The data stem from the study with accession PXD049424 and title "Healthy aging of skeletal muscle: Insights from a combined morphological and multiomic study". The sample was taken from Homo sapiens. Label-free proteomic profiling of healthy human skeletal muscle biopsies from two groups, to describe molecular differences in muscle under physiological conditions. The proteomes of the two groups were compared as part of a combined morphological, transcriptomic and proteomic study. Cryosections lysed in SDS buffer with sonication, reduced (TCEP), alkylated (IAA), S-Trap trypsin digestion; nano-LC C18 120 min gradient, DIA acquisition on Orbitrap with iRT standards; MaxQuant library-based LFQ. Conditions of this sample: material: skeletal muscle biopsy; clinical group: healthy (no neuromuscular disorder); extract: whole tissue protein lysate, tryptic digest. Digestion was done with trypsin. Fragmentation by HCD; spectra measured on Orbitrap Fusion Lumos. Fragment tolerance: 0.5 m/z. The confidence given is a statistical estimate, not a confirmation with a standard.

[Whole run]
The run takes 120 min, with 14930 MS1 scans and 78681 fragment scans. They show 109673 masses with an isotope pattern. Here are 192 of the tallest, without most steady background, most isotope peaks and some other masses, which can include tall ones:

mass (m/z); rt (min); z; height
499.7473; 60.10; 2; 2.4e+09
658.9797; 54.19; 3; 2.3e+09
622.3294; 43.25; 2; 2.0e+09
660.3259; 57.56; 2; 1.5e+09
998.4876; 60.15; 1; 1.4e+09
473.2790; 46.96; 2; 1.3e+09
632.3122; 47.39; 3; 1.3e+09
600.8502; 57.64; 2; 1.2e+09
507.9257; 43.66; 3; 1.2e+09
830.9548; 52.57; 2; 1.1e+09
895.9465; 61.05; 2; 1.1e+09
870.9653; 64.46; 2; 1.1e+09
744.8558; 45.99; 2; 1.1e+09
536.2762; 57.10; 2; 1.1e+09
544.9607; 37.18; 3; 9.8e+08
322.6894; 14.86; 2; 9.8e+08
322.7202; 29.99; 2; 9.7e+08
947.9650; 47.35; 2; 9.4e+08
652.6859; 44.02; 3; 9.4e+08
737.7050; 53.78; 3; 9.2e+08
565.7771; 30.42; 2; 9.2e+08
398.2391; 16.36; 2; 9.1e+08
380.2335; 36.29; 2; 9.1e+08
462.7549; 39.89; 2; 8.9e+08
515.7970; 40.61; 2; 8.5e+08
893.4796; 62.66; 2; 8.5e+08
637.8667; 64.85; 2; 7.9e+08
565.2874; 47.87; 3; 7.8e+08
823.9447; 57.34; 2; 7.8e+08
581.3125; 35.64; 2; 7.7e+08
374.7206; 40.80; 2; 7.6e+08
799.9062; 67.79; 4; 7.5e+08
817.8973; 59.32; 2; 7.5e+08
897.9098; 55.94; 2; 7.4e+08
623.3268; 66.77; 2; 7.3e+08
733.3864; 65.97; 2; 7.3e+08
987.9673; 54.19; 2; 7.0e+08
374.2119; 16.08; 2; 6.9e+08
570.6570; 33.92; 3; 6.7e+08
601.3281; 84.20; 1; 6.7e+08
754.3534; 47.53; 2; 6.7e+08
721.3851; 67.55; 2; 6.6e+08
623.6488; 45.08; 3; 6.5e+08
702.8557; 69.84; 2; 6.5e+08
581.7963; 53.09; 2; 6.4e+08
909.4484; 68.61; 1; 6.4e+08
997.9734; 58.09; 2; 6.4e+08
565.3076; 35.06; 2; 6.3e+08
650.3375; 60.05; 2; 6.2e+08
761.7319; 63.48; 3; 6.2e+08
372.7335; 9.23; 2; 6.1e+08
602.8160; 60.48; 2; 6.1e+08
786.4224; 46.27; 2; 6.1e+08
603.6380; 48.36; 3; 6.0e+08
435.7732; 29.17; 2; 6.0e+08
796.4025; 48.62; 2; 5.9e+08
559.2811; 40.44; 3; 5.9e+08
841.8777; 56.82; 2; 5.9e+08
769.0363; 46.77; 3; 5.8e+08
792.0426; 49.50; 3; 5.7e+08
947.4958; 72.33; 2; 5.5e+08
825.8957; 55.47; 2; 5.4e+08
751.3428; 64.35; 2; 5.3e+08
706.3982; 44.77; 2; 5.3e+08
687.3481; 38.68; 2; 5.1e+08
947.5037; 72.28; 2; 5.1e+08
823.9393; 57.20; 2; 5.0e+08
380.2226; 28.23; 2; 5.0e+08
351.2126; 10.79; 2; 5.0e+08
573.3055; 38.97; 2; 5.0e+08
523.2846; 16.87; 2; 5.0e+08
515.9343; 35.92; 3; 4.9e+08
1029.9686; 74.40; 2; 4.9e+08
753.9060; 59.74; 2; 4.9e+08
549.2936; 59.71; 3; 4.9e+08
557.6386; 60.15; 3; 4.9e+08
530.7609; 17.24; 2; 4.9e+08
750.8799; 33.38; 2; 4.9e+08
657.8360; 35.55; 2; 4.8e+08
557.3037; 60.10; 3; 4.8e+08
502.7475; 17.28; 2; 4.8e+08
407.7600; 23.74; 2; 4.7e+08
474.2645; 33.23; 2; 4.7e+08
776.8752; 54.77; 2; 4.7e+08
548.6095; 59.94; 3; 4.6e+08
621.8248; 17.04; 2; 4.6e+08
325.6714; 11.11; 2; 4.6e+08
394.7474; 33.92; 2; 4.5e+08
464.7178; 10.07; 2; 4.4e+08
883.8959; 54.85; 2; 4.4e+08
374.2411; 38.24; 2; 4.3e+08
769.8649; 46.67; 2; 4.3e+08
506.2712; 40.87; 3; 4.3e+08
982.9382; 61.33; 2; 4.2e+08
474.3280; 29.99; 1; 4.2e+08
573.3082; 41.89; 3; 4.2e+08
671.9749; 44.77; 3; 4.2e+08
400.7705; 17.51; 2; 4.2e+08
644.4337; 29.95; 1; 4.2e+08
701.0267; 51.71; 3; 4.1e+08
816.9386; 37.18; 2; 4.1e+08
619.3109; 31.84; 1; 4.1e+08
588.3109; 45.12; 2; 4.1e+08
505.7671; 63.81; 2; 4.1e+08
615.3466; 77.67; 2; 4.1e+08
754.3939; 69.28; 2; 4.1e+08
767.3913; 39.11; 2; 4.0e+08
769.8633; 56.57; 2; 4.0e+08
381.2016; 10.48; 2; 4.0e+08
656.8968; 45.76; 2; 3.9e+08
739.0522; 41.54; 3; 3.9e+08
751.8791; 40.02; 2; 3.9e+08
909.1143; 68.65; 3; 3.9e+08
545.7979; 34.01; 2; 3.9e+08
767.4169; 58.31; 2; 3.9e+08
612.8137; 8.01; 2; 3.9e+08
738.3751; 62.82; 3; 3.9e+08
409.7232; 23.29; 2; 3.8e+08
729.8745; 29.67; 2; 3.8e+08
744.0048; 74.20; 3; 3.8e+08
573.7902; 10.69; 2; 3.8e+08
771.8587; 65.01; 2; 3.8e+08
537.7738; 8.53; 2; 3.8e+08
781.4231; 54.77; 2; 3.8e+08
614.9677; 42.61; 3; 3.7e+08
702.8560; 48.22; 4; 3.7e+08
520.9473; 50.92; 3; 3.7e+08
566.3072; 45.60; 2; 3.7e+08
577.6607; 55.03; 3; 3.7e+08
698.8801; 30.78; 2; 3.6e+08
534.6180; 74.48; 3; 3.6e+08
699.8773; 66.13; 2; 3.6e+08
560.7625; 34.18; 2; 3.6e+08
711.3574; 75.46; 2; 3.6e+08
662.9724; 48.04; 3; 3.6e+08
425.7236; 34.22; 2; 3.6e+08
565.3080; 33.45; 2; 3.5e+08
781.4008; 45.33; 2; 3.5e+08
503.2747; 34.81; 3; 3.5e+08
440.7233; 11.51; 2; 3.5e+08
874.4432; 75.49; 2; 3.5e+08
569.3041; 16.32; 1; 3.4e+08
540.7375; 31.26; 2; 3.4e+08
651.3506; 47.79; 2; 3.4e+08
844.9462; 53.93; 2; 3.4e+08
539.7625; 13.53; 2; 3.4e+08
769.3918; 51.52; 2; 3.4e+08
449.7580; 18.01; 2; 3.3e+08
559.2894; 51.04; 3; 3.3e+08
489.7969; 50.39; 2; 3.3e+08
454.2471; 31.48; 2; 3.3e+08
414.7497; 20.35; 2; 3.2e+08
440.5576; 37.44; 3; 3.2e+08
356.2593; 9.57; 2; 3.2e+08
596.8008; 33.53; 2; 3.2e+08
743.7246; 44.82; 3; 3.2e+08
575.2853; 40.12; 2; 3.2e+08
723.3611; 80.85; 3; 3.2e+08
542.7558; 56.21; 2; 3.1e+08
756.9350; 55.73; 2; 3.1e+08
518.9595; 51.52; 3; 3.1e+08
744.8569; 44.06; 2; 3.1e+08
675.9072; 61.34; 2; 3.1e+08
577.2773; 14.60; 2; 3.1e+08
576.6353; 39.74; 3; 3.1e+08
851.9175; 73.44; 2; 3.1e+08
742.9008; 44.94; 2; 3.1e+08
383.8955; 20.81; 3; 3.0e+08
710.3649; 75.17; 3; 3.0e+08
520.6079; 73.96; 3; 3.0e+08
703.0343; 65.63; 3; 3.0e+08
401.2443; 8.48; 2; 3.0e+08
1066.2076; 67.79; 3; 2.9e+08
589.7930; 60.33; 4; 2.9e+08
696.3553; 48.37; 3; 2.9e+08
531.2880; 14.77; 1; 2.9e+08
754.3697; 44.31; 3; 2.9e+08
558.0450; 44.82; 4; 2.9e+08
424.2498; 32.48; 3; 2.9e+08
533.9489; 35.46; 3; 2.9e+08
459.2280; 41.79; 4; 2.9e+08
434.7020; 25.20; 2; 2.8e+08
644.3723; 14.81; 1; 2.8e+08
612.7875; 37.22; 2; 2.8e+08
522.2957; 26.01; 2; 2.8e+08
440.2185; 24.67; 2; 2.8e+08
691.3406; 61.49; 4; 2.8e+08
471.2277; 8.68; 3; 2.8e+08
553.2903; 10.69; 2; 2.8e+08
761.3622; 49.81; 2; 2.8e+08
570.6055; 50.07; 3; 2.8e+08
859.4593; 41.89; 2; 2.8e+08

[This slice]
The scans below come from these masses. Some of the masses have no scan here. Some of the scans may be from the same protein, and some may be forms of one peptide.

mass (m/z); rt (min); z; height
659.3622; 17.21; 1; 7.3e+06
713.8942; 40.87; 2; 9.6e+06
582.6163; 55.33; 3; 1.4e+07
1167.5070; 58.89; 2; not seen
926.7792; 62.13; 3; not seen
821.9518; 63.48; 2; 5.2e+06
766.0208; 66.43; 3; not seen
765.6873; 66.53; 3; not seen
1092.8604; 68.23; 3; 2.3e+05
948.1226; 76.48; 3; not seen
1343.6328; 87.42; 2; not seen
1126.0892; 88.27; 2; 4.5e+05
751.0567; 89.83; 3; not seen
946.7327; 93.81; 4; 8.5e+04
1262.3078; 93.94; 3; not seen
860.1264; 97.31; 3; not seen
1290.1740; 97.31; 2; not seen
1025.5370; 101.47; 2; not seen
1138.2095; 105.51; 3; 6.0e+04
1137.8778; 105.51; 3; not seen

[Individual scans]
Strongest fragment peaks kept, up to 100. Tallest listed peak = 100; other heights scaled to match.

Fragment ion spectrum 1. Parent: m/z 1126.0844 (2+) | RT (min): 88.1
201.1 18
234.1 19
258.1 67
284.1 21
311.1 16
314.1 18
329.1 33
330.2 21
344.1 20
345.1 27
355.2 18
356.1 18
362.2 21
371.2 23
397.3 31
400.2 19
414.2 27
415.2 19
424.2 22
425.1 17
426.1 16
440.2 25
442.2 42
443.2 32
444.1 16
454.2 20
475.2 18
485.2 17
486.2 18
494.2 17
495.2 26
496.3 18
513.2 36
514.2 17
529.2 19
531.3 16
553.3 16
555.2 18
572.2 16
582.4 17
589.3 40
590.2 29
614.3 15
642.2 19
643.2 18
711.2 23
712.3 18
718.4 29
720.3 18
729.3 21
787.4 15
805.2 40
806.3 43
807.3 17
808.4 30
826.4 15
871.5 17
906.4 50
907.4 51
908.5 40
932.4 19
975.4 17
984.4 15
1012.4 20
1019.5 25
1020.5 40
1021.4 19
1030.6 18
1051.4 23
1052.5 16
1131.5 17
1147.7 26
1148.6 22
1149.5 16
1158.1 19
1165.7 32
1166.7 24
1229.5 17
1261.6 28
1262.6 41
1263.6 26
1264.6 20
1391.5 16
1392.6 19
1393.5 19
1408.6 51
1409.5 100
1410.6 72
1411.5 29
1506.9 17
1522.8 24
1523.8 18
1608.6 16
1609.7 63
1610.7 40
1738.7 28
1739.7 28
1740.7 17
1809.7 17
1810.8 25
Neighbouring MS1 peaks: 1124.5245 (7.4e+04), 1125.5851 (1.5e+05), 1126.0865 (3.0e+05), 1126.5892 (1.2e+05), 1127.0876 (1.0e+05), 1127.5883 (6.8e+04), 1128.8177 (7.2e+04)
Assignment: SGILAAESIFNQ[+0.9840]LTSENLQSK
Confidence in the match: 35%
Could also be: SGILAAESIFN[+0.9840]QLTSENLQSK (confidence 25%); SGILAAESIFNQLTSENLQSK with an M+1 precursor (confidence 5%)
Fragment ions, taking the likeliest candidate: 234.1 y2 | 258.1 b3 | 344.1 y3-H2O | 345.1 y3-NH3 | 362.2 y3 | 371.2 b4 | 414.2 a5 | 424.2 b5-H2O | 442.2 b5 | 475.2 y4 | 485.2 a6 | 495.2 b6-H2O | 513.2 b6 | 514.2 b6 isotope | 589.3 y5 | 614.3 a7 | 642.2 b7 | 718.4 y6 | 729.3 b8 | 787.4 y7-H2O | 805.2 y7 | 906.4 y8 | 1019.5 y9 | 1131.5 y10-NH3 | 1262.6 y11 | 1263.6 y11 isotope | 1392.6 y12-NH3 | 1393.5 y12-NH3 isotope | 1409.5 y12 | 1410.6 y12 isotope | 1522.8 y13 | 1523.8 y13 isotope | 1609.7 y14 | 1610.7 y14 isotope | 1738.7 y15 | 1739.7 y15 isotope | 1809.7 y16

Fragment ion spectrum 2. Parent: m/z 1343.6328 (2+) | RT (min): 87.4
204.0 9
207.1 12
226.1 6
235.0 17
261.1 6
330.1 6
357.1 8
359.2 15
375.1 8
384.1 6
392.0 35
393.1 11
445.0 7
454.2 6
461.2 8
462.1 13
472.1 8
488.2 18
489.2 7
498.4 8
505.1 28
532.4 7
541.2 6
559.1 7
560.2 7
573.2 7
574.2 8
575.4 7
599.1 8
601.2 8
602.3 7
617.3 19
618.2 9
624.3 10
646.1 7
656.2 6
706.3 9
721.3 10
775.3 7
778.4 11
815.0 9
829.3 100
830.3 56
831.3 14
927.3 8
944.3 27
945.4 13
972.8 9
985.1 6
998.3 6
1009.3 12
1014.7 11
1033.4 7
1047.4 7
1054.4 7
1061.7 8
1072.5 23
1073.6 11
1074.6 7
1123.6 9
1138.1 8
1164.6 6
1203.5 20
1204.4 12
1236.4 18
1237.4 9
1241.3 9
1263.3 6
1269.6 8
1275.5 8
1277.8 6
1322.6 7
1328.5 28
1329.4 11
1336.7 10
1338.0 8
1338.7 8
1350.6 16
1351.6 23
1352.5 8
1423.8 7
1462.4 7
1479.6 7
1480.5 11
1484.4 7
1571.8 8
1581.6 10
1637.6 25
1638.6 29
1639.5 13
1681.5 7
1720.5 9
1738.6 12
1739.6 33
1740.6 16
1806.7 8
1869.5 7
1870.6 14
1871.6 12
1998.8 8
Assignment: SFR[+0.9840]ILAQMTGTEFMQDPDEEALR
Confidence in the match: 90%
Fragment ions: 207.1 a2 | 235.0 b2 | 359.2 y3 | 375.1 b3-NH3 | 392.0 b3 | 393.1 b3 isotope | 488.2 y4 or b4-NH3 | 505.1 b4 | 601.2 b5-NH3 | 617.3 y5 | 829.3 y7 | 830.3 y7 isotope | 927.3 y8-NH3 | 944.3 y8 | 945.4 y8 isotope | 1054.4 y9-H2O | 1072.5 y9 | 1073.6 y9 isotope | 1164.6 b20^2 | 1203.5 y10 | 1204.4 y10 isotope | 1350.6 y11 | 1479.6 y12 | 1637.6 y14 | 1638.6 y14 isotope | 1738.6 y15

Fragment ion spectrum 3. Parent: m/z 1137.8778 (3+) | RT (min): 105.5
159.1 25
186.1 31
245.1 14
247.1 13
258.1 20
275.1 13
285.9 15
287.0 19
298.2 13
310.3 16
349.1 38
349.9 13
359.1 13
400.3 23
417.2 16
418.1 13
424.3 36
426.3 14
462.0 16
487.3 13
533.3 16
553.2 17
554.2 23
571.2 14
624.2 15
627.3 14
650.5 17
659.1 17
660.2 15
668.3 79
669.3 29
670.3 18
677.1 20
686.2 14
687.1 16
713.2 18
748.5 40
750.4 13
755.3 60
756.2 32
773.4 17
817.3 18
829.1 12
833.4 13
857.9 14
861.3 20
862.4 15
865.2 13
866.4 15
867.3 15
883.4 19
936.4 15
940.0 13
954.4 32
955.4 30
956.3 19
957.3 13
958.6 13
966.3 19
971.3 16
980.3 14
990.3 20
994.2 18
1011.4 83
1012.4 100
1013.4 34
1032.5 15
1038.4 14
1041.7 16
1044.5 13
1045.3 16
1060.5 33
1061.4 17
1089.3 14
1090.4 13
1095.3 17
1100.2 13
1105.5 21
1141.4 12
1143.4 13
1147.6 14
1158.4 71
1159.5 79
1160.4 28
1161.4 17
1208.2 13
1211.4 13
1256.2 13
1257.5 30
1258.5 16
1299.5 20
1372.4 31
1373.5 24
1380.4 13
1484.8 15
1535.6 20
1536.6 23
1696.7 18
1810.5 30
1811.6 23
Assignment: ANYLSQALQAGTVWVNC[+57.0215]YDVFGAQSPFGGYK
Confidence in the match: 99%
Fragment ions: 159.1 W immonium | 186.1 b2 | 349.1 b3 | 424.3 y4 | 462.0 b4 | 553.2 y5-H2O | 554.2 y5-NH3 | 571.2 y5 | 668.3 y6 | 669.3 y6 isotope | 755.3 y7 | 756.2 y7 isotope | 833.4 a8 | 861.3 b8 | 866.4 y8-NH3 | 883.4 y8 | 936.4 y9-H2O | 954.4 y9 | 1011.4 y10 | 1032.5 a10 | 1060.5 b10 | 1061.4 b10 isotope | 1141.4 y11-NH3 | 1158.4 y11 | 1256.2 b23-H2O^2 | 1257.5 y12 | 1258.5 y12 isotope | 1372.4 y13 or b25^2 | 1535.6 y14 | 1536.6 y14 isotope

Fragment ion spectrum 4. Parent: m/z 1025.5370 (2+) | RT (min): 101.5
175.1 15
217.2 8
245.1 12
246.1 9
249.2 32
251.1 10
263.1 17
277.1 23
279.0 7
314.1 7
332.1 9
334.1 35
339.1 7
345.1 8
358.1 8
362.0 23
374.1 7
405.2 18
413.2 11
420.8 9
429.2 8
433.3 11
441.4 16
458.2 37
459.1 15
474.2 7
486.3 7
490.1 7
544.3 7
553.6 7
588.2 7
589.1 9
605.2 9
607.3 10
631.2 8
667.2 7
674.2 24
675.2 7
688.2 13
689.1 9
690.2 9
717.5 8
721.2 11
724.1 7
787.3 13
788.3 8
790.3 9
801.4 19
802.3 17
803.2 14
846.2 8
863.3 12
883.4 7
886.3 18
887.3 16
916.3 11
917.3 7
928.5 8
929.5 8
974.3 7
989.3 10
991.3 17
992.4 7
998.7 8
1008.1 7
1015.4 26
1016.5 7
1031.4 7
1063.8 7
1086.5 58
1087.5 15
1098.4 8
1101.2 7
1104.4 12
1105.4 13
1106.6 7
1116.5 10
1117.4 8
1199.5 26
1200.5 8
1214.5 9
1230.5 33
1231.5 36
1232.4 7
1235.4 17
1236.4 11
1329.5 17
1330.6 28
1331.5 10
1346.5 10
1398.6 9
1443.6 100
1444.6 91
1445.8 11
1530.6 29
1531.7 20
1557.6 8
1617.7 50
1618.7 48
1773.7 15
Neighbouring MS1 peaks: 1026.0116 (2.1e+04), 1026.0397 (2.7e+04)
Assignment: YLGVSSPFLAEVLSEPWR
Confidence in the match: 99%
Fragment ions: 175.1 y1 | 249.2 a2 | 277.1 b2 | 334.1 b3 | 405.2 a4 | 458.2 y3 | 459.1 y3 isotope | 589.1 b6-H2O | 607.3 b6 | 674.2 y5 | 675.2 y5 isotope | 787.3 y6 | 788.3 y6 isotope | 886.3 y7 | 1015.4 y8 | 1086.5 y9 | 1087.5 y9 isotope | 1199.5 y10 | 1200.5 y10 isotope | 1346.5 y11 | 1443.6 y12 | 1444.6 y12 isotope | 1530.6 y13 | 1531.7 y13 isotope | 1617.7 y14 | 1618.7 y14 isotope | 1773.7 y16

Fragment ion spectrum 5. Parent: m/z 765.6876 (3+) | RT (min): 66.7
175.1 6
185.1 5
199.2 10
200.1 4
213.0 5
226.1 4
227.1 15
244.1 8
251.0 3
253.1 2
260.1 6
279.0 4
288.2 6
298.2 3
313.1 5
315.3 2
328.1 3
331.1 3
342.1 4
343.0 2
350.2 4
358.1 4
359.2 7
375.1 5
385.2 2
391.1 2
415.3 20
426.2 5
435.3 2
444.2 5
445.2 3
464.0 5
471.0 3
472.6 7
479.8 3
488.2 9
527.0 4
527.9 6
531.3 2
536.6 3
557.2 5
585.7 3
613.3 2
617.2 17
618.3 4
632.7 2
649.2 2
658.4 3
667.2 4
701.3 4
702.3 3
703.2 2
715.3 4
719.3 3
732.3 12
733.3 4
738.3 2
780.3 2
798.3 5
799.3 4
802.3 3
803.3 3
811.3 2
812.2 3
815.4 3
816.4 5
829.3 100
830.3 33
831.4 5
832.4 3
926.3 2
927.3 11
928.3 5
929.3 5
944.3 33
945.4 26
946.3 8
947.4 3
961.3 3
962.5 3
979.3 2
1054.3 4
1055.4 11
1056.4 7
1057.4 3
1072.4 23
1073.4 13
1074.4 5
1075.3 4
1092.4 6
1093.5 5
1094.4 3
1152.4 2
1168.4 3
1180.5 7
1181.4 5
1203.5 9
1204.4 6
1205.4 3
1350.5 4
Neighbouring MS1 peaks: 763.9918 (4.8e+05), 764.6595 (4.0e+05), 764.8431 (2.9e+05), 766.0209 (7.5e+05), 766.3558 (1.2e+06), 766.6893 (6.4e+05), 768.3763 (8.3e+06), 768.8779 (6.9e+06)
Relative to scan 2, this peptide measures about 391.21 Da lighter. Recurring here: scan 2's y3, y5, y7, y8, y9, y10 and y11.
Assignment: ILAQMTGTEFMQDPDEEALR
Confidence in the match: 90%
Fragment ions: 175.1 y1 | 199.2 a2 | 227.1 b2 | 288.2 y2 | 298.2 b3 | 342.1 y3-NH3 | 359.2 y3 | 415.3 y7^2 | 426.2 b4 | 488.2 y4 | 557.2 b5 | 617.2 y5 | 618.3 y5 isotope | 658.4 b6 | 732.3 y6 | 733.3 y6 isotope | 798.3 b8-H2O | 811.3 y7-H2O | 816.4 b8 | 829.3 y7 | 830.3 y7 isotope | 927.3 b9-H2O or y8-NH3 | 944.3 y8 | 1055.4 y9-NH3 | 1056.4 y9-NH3 isotope | 1072.4 y9 | 1073.4 y9 isotope | 1092.4 b10 | 1093.5 b10 isotope | 1203.5 y10 | 1204.4 y10 isotope | 1350.5 y11

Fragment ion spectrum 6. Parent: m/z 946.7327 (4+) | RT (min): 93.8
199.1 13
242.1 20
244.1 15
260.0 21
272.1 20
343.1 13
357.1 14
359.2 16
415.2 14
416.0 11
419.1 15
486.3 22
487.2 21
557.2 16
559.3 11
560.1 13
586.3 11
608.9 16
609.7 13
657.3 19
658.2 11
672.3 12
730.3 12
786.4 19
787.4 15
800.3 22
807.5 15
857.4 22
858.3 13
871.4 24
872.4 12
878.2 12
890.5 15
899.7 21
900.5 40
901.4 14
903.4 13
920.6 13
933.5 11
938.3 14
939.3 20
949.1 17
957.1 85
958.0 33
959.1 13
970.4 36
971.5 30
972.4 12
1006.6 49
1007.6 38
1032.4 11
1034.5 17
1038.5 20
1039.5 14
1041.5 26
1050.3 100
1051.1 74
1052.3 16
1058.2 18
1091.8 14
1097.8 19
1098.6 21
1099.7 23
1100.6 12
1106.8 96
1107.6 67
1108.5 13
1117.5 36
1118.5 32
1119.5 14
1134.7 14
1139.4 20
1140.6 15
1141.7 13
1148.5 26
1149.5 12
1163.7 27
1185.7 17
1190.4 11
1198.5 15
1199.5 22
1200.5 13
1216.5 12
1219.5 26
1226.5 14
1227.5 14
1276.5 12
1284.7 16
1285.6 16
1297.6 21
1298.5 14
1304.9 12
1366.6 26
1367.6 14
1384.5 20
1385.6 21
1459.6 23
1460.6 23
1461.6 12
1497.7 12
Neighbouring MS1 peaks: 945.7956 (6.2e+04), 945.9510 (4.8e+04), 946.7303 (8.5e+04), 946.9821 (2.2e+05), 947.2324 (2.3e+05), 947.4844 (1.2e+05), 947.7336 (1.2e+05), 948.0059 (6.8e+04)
Assignment: GLAADQTEALFVGDAILSVNGEDLSSATHDEAVQVLK
Confidence in the match: 99%
Fragment ions: 242.1 b3 | 260.0 y2 | 359.2 y3 | 586.3 y5 | 657.3 y6 or b7 | 786.4 y7 or b8 | 857.4 b9 | 858.3 b9 isotope | 957.1 y18^2 | 970.4 b10 | 1006.6 y19^2 | 1038.5 y9 | 1039.5 y9 isotope | 1050.3 y20^2 | 1106.8 y21^2 | 1117.5 b11 | 1118.5 b11 isotope | 1139.4 y10 | 1140.6 y10 isotope | 1198.5 y23^2 or b12-H2O | 1216.5 b12 | 1284.7 y25^2 | 1297.6 y12 | 1298.5 y12 isotope | 1366.6 y13-H2O | 1367.6 y13-H2O isotope | 1384.5 y13 | 1385.6 y13 isotope | 1459.6 b15 | 1460.6 b15 isotope | 1497.7 y14

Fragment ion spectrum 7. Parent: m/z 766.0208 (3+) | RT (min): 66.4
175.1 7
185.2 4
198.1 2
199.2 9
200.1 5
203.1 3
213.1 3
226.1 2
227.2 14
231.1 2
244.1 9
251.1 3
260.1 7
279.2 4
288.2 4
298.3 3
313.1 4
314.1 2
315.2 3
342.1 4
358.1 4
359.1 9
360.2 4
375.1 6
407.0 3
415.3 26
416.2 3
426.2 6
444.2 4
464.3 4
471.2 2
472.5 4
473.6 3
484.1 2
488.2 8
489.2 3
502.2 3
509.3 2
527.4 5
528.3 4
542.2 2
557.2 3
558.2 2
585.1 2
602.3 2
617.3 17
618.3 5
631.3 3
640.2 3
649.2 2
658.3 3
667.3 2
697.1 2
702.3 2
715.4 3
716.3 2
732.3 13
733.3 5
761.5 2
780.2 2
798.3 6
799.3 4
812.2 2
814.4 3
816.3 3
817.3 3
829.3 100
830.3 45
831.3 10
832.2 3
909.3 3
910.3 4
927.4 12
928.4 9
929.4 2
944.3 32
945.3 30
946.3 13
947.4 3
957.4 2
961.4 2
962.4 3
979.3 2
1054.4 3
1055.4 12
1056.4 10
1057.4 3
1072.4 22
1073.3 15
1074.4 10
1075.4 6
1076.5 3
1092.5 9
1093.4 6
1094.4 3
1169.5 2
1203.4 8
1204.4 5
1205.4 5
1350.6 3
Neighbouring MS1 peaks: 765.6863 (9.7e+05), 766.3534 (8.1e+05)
Assignment: ILAQMTGTEFMQ[+0.9840]DPDEEALR
Confidence in the match: 30%
Could also be: ILAQ[+0.9840]MTGTEFMQDPDEEALR (confidence 10%); ILAQMTGTEFMQDPDEEALR with an M+1 precursor (confidence 10%)
Fragment ions, taking the likeliest candidate: 175.1 y1 | 199.2 a2 | 227.2 b2 | 288.2 y2 | 298.3 b3 | 342.1 y3-NH3 | 359.1 y3 | 415.3 y7^2 | 426.2 b4 | 471.2 y4-NH3 | 488.2 y4 | 489.2 y4 isotope | 557.2 b5 | 617.3 y5 | 618.3 y5 isotope | 640.2 b6-H2O | 658.3 b6 | 715.4 b7 | 732.3 y6 | 733.3 y6 isotope | 798.3 b8-H2O | 816.3 b8 | 829.3 y7 | 830.3 y7 isotope | 944.3 y8 | 1055.4 y9-H2O | 1073.3 y9 | 1074.4 y9 isotope | 1092.5 b10 | 1093.4 b10 isotope

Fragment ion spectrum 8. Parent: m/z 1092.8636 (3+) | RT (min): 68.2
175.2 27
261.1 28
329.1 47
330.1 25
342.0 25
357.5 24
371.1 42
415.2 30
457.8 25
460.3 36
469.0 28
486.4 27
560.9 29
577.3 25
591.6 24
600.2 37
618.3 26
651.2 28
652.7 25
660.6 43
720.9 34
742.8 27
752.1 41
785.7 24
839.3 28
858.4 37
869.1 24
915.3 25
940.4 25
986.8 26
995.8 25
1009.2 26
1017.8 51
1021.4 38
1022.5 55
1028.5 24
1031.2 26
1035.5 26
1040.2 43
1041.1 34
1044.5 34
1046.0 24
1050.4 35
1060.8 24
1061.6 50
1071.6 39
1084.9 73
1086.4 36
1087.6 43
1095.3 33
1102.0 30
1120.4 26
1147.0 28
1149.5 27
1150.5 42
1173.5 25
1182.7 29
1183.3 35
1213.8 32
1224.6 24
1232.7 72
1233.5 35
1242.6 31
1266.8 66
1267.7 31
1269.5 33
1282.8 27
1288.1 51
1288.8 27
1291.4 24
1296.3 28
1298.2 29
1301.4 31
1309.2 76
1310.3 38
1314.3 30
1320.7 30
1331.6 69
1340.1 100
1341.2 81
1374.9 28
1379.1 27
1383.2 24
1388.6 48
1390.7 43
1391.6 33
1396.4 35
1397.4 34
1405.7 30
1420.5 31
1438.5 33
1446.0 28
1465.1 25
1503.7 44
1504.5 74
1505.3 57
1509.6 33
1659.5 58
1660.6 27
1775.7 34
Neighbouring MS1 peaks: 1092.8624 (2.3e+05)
Assignment: unassigned

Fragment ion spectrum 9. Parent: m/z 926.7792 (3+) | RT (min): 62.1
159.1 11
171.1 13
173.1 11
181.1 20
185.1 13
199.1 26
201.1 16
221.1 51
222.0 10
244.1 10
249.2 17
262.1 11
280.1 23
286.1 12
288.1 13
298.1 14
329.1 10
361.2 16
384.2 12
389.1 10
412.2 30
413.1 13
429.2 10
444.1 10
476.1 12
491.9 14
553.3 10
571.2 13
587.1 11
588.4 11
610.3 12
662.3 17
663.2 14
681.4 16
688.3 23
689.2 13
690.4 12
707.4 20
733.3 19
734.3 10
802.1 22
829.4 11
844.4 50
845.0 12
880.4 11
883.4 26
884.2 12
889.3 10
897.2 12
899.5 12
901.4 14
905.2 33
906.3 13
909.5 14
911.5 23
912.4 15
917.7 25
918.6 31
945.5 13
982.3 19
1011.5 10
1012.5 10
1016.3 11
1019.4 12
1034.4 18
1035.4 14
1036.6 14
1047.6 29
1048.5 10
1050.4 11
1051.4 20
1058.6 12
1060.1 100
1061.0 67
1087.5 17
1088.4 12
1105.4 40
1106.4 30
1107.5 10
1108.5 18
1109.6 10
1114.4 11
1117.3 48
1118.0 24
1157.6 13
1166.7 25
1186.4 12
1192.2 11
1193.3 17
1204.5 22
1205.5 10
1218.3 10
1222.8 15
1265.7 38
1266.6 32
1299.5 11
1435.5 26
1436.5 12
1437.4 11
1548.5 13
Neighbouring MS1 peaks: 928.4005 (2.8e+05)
Assignment: TFPTVNPSTGEVICQVAEGDKEDVDK
Confidence in the match: 99%
Fragment ions: 181.1 y3^2 | 221.1 a2 | 262.1 y2 | 361.2 y3 | 476.1 y4 | 553.3 y10^2 | 733.3 y6 | 734.3 y6 isotope | 844.4 b8 | 889.3 y16^2 | 905.2 y8 | 906.3 y8 isotope | 945.5 b9 | 1011.5 y19^2 | 1016.3 y9-H2O | 1034.4 y9 | 1035.4 y9 isotope | 1060.1 y20^2 | 1087.5 b21^2 | 1105.4 y10 | 1106.4 y10 isotope | 1114.4 b11-NH3 | 1117.3 y21^2 | 1166.7 y22^2 | 1204.5 y11 | 1205.5 y11 isotope | 1265.7 y24^2 | 1435.5 y13 | 1436.5 y13 isotope

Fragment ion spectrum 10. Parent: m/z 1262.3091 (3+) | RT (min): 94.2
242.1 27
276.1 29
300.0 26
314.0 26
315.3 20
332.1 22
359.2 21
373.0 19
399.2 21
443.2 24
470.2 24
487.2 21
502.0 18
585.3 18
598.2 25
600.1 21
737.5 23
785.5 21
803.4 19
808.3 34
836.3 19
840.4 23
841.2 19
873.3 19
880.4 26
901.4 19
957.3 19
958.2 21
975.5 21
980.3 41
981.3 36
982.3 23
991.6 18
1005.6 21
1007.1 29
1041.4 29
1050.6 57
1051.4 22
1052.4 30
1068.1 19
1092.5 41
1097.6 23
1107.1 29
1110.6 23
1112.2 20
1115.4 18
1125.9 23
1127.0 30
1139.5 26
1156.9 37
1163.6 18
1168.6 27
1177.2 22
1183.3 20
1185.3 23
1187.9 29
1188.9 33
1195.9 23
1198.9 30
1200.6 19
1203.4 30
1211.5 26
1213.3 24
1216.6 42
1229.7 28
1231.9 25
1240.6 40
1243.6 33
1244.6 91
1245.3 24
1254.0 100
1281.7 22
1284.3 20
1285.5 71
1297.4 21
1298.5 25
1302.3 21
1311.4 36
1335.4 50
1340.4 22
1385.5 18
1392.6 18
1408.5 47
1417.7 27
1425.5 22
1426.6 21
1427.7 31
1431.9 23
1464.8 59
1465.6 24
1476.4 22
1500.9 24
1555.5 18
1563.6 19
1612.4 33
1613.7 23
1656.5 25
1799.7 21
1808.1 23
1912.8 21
Assignment: none found

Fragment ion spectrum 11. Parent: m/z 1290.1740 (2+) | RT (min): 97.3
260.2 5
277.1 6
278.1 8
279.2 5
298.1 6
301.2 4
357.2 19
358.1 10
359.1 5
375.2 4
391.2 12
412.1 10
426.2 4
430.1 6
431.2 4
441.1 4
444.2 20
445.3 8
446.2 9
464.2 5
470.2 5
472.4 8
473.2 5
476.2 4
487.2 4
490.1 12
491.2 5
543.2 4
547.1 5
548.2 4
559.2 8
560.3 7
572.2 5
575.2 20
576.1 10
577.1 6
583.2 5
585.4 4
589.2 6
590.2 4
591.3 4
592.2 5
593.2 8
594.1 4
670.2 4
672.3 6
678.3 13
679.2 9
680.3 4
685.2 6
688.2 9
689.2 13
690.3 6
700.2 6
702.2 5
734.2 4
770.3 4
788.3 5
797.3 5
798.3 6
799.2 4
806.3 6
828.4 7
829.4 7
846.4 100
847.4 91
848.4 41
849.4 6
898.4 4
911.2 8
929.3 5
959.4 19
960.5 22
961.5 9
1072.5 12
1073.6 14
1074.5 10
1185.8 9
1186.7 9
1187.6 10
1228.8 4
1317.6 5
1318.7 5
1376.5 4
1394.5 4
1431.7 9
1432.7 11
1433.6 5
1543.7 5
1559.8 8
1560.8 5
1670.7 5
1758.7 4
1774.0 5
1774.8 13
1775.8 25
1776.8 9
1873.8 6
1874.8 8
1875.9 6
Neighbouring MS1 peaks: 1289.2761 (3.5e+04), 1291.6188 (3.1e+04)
Assignment: ESVNYLVSQQN[+0.9840]MLLIPASFSPLK
Confidence in the match: 40%
Could also be: ESVN[+0.9840]YLVSQQNMLLIPASFSPLK (confidence 20%); ESVNYLVSQQ[+0.9840]NMLLIPASFSPLK (confidence 15%)
Too few site-determining ions to place the modification firmly.
Fragment ions, taking the likeliest candidate: 260.2 y2 | 298.1 b3-H2O | 357.2 y3 | 412.1 b4-H2O | 426.2 y4-H2O | 430.1 b4 | 444.2 y4 | 445.3 y4 isotope | 575.2 b5-H2O | 591.3 y5 | 593.2 b5 | 678.3 y6 | 688.2 b6-H2O | 689.2 b6-NH3 | 690.3 b6-NH3 isotope | 788.3 b7-NH3 | 828.4 y8-H2O | 829.4 y8-NH3 | 846.4 y8 | 959.4 y9 | 1072.5 y10 | 1185.8 y11 | 1376.5 b12-H2O | 1394.5 b12 | 1431.7 y13 | 1559.8 y14 | 1560.8 y14 isotope | 1774.8 y16

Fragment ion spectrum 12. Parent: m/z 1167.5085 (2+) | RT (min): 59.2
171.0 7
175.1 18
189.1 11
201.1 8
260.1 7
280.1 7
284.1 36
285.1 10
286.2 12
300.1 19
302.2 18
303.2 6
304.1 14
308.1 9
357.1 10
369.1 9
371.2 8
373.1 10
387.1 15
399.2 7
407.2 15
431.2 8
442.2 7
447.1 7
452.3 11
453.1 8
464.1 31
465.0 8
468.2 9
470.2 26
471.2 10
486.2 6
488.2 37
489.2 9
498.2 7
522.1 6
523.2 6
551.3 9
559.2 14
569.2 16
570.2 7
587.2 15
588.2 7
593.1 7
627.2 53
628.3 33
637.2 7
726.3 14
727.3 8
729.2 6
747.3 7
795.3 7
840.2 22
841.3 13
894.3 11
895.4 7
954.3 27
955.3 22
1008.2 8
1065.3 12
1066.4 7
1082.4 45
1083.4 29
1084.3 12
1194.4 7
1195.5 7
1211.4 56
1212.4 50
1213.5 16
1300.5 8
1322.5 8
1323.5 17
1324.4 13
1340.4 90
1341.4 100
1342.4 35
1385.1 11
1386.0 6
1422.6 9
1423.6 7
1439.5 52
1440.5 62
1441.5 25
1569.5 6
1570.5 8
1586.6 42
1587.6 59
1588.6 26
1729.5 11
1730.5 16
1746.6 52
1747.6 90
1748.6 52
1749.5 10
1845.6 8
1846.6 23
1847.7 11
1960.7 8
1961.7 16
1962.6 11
Assignment: TSLADVC[+57.0215]FVEEQNN[+0.9840]VYC[+57.0215]ER
Confidence in the match: 50%
Could also be: TSLADVC[+57.0215]FVEEQN[+0.9840]NVYC[+57.0215]ER (confidence 30%); TSLADVC[+57.0215]FVEEQ[+0.9840]NNVYC[+57.0215]ER (confidence 15%)
Too few site-determining ions to place the modification firmly.
Fragment ions, taking the likeliest candidate: 171.0 b2-H2O | 175.1 y1 | 189.1 b2 | 284.1 b3-H2O | 286.2 y2-H2O | 302.2 b3 | 304.1 y2 | 373.1 b4 | 447.1 y3-NH3 | 464.1 y3 | 465.0 y3 isotope | 470.2 b5-H2O | 471.2 b5-H2O isotope | 488.2 b5 | 489.2 b5 isotope | 559.2 a6 | 569.2 b6-H2O | 587.2 b6 | 588.2 b6 isotope | 627.2 y4 | 726.3 y5 | 727.3 y5 isotope | 729.2 b7-H2O | 747.3 b7 | 841.3 y6 | 894.3 b8 | 895.4 b8 isotope | 955.3 y7 | 1065.3 y8-H2O | 1083.4 y8 | 1084.3 y8 isotope | 1194.4 y9-H2O | 1195.5 y9-NH3 | 1212.4 y9 | 1213.5 y9 isotope | 1323.5 y10-H2O | 1341.4 y10 | 1342.4 y10 isotope | 1422.6 y11-H2O | 1440.5 y11 | 1441.5 y11 isotope | 1569.5 y12-H2O | 1570.5 y12-NH3 | 1587.6 y12 | 1588.6 y12 isotope | 1729.5 y13-H2O | 1730.5 y13-NH3 | 1747.6 y13 | 1748.6 y13 isotope | 1846.6 y14 | 1847.7 y14 isotope | 1961.7 y15 | 1962.6 y15 isotope

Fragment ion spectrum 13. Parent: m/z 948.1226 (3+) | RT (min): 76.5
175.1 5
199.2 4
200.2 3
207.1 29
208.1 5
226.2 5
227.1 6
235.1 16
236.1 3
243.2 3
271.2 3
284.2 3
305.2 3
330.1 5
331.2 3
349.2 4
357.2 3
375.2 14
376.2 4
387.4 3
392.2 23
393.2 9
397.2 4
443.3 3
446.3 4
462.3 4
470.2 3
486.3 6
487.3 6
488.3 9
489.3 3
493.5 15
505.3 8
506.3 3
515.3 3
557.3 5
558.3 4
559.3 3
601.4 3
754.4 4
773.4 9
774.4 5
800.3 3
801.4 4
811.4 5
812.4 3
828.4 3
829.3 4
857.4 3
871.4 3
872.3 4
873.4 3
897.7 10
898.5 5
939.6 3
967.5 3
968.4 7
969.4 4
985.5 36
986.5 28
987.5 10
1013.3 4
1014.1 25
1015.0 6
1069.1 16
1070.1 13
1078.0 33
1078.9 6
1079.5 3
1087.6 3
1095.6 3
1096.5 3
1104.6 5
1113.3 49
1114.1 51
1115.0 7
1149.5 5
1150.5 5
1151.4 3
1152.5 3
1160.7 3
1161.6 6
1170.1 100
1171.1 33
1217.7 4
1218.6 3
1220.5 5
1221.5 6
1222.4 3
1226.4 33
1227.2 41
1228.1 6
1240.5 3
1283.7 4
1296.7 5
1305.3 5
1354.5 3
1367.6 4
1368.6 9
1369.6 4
Against scan 2, this peptide measures about 156.09 Da heavier. Recurring here: that scan's b2, b3 and b4. Shifted by that mass: that scan's y3 to 515.3 (y4 here), y5 to 773.4 (y6 here), y7 to 985.5 (y8 here).
Assignment: SFR[+0.9840]ILAQMTGTEFMQDPDEEALRR
Confidence in the match: 99%
Fragment ions: 175.1 y1 | 207.1 a2 | 235.1 b2 | 375.2 b3-NH3 | 376.2 b3-NH3 isotope | 392.2 b3 | 393.2 b3 isotope | 488.3 b4-NH3 | 489.3 b4-NH3 isotope | 493.5 y8^2 | 505.3 b4 | 506.3 b4 isotope | 515.3 y4 | 601.4 b5-NH3 | 773.4 y6 | 774.4 y6 isotope | 897.7 y15^2 | 967.5 y8-H2O | 968.4 y8-NH3 | 969.4 y8-NH3 isotope | 985.5 y8 | 986.5 y8 isotope | 1113.3 y19^2 | 1226.4 y21^2

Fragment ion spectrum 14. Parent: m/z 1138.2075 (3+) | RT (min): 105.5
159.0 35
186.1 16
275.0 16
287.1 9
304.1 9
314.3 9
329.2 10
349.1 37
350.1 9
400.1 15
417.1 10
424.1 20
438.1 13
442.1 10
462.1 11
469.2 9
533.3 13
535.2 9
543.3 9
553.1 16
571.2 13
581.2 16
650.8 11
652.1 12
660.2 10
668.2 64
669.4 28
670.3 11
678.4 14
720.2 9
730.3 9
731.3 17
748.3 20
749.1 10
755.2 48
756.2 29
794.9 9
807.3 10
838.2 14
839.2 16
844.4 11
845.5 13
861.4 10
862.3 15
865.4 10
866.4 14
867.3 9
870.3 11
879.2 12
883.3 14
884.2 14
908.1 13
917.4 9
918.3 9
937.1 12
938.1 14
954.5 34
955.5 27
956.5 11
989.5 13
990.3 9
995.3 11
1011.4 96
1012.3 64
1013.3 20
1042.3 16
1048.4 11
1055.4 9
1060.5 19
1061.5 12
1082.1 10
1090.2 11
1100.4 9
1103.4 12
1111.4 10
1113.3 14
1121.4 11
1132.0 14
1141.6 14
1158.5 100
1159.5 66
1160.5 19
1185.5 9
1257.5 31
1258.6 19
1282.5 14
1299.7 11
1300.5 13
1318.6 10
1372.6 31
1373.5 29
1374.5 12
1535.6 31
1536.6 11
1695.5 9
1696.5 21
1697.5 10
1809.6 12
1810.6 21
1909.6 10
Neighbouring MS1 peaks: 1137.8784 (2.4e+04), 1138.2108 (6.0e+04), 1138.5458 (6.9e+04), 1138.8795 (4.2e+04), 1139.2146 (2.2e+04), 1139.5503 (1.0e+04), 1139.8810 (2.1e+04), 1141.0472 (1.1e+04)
Assignment: ANYLSQALQAGTVWVNC[+57.0215]YDVFGAQSPFGGYK with an M+1 precursor
Confidence in the match: 40%
Could also be: ANYLSQALQAGTVWVN[+0.9840]C[+57.0215]YDVFGAQSPFGGYK (confidence 40%)
Fragment ions, taking the likeliest candidate: 159.0 W immonium | 186.1 b2 | 349.1 b3 | 424.1 y4 | 462.1 b4 | 571.2 y5 | 660.2 b6-NH3 | 668.2 y6 | 669.4 y6 isotope | 730.3 b7-H2O | 731.3 b7-NH3 | 748.3 b7 | 749.1 b7 isotope | 755.2 y7 | 756.2 y7 isotope | 861.4 b8 | 865.4 y8-H2O | 883.3 y8 | 954.5 y9 | 989.5 b9 | 990.3 b9 isotope | 1011.4 y10 | 1012.3 y10 isotope | 1048.4 y18^2 | 1060.5 b10 | 1061.5 b10 isotope | 1100.4 b11-NH3 | 1132.0 precursor-H2O^3 | 1158.5 y11 | 1159.5 y11 isotope | 1257.5 y12 | 1258.6 y12 isotope | 1300.5 b13-NH3 | 1372.6 y13 | 1373.5 y13 isotope | 1535.6 y14 | 1536.6 y14 isotope | 1809.6 y16

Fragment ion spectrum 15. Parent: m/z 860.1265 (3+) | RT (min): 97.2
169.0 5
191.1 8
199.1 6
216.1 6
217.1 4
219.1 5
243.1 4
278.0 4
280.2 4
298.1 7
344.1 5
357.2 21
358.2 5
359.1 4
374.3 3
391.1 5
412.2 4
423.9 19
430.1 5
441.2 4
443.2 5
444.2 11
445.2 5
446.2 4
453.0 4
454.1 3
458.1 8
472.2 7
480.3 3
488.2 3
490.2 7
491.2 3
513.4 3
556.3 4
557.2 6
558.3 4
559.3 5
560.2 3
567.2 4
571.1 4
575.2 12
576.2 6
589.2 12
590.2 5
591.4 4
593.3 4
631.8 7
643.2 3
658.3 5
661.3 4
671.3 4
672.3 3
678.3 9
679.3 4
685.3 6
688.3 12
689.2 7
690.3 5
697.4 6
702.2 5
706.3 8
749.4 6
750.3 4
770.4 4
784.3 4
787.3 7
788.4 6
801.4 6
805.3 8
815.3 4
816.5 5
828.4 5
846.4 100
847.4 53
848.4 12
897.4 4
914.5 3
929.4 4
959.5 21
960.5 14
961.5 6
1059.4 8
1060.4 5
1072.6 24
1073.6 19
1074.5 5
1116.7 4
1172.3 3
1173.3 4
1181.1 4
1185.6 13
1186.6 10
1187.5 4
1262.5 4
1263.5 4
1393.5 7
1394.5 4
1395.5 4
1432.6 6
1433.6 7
Assignment: ESVNYLVSQQNMLLIPASFSPLK
Confidence in the match: 98%
Fragment ions: 243.1 y2-NH3 | 298.1 b3-H2O | 357.2 y3 | 358.2 y3 isotope | 423.9 y8^2 | 430.1 b4 | 444.2 y4 | 445.2 y4 isotope | 575.2 b5-H2O | 631.8 b11^2 | 661.3 y6-NH3 | 678.3 y6 | 679.3 y6 isotope | 688.3 b6-H2O or b12-H2O^2 | 706.3 b6 | 749.4 y7 | 750.3 y7 isotope | 787.3 b7-H2O | 805.3 b7 | 828.4 y8-H2O | 846.4 y8 | 847.4 y8 isotope | 959.5 y9 | 960.5 y9 isotope | 1072.6 y10 | 1073.6 y10 isotope | 1185.6 y11 | 1186.6 y11 isotope | 1262.5 b11 | 1263.5 b11 isotope | 1393.5 b12 | 1394.5 b12 isotope

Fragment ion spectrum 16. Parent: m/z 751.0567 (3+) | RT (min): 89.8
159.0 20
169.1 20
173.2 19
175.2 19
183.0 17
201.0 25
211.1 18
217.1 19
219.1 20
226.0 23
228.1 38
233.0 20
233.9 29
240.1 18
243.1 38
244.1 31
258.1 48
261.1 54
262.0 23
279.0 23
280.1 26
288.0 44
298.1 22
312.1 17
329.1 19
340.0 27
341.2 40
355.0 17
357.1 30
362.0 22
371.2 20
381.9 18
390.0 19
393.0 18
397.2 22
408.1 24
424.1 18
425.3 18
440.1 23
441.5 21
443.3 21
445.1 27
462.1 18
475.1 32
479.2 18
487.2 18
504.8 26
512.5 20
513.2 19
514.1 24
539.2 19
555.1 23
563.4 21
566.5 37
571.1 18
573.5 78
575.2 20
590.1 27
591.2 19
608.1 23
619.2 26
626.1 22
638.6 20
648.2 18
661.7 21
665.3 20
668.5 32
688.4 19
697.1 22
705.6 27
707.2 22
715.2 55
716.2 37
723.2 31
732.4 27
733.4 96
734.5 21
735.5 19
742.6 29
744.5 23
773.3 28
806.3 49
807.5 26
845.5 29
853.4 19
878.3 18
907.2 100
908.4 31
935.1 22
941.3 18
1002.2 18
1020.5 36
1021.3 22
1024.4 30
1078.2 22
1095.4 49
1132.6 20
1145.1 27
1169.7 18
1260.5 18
Assignment: SGILAAESIFNQLTSEN[+0.9840]LQSK
Confidence in the match: 95%
Fragment ions: 217.1 y2-NH3 | 233.9 y2 | 240.1 b3-H2O | 258.1 b3 | 362.0 y3 | 371.2 b4 | 424.1 b5-H2O | 475.1 y4 | 513.2 b6 | 590.1 y5 | 705.6 y12^2 | 723.2 b14^2 | 806.3 y7 | 807.5 y7 isotope | 907.2 y8 | 908.4 y8 isotope | 1020.5 y9 | 1021.3 y9 isotope

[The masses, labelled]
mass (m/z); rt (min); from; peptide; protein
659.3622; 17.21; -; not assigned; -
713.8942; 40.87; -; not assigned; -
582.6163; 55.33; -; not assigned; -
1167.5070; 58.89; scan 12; TSLADVC[+57.0215]FVEEQNN[+0.9840]VYC[+57.0215]ER (site uncertain); LDB3
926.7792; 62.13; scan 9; TFPTVNPSTGEVICQVAEGDKEDVDK; ALDH2
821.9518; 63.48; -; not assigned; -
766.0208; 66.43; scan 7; ILAQMTGTEFMQ[+0.9840]DPDEEALR (only a guess); LDB3, if the peptide is right
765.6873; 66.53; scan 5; ILAQMTGTEFMQDPDEEALR; LDB3
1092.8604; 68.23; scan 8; not assigned; -
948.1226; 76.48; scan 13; SFR[+0.9840]ILAQMTGTEFMQDPDEEALRR; LDB3
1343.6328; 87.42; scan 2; SFR[+0.9840]ILAQMTGTEFMQDPDEEALR; LDB3
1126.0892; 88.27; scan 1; SGILAAESIFNQ[+0.9840]LTSENLQSK (only a guess); ETFDH, if the peptide is right
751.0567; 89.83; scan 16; SGILAAESIFNQLTSEN[+0.9840]LQSK; ETFDH
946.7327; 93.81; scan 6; GLAADQTEALFVGDAILSVNGEDLSSATHDEAVQVLK; SNTA1
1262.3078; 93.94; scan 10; not assigned; -
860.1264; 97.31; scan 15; ESVNYLVSQQNMLLIPASFSPLK; NIPSNAP3B
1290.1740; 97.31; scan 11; ESVNYLVSQQN[+0.9840]MLLIPASFSPLK (only a guess); NIPSNAP3B, if the peptide is right
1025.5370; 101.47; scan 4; YLGVSSPFLAEVLSEPWR; CPT1B
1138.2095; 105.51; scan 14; ANYLSQALQAGTVWVNC[+57.0215]YDVFGAQSPFGGYK with an M+1 precursor (only a guess); ALDH2, if the peptide is right
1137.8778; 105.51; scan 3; ANYLSQALQAGTVWVNC[+57.0215]YDVFGAQSPFGGYK; ALDH2

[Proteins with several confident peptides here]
- Scans 2, 5, 12 and 13: 4 peptides of LIM domain-binding protein 3 (LDB3, O75112). These scans cover residues 274-297 and 582-600 of its 727 residues. Scan 7 may belong here too.
- Scans 3 and 9: 2 peptides of Aldehyde dehydrogenase, mitochondrial (ALDH2, P05091). These scans cover residues 53-78 and 456-486 of its 517 residues. Scan 14 may belong here too.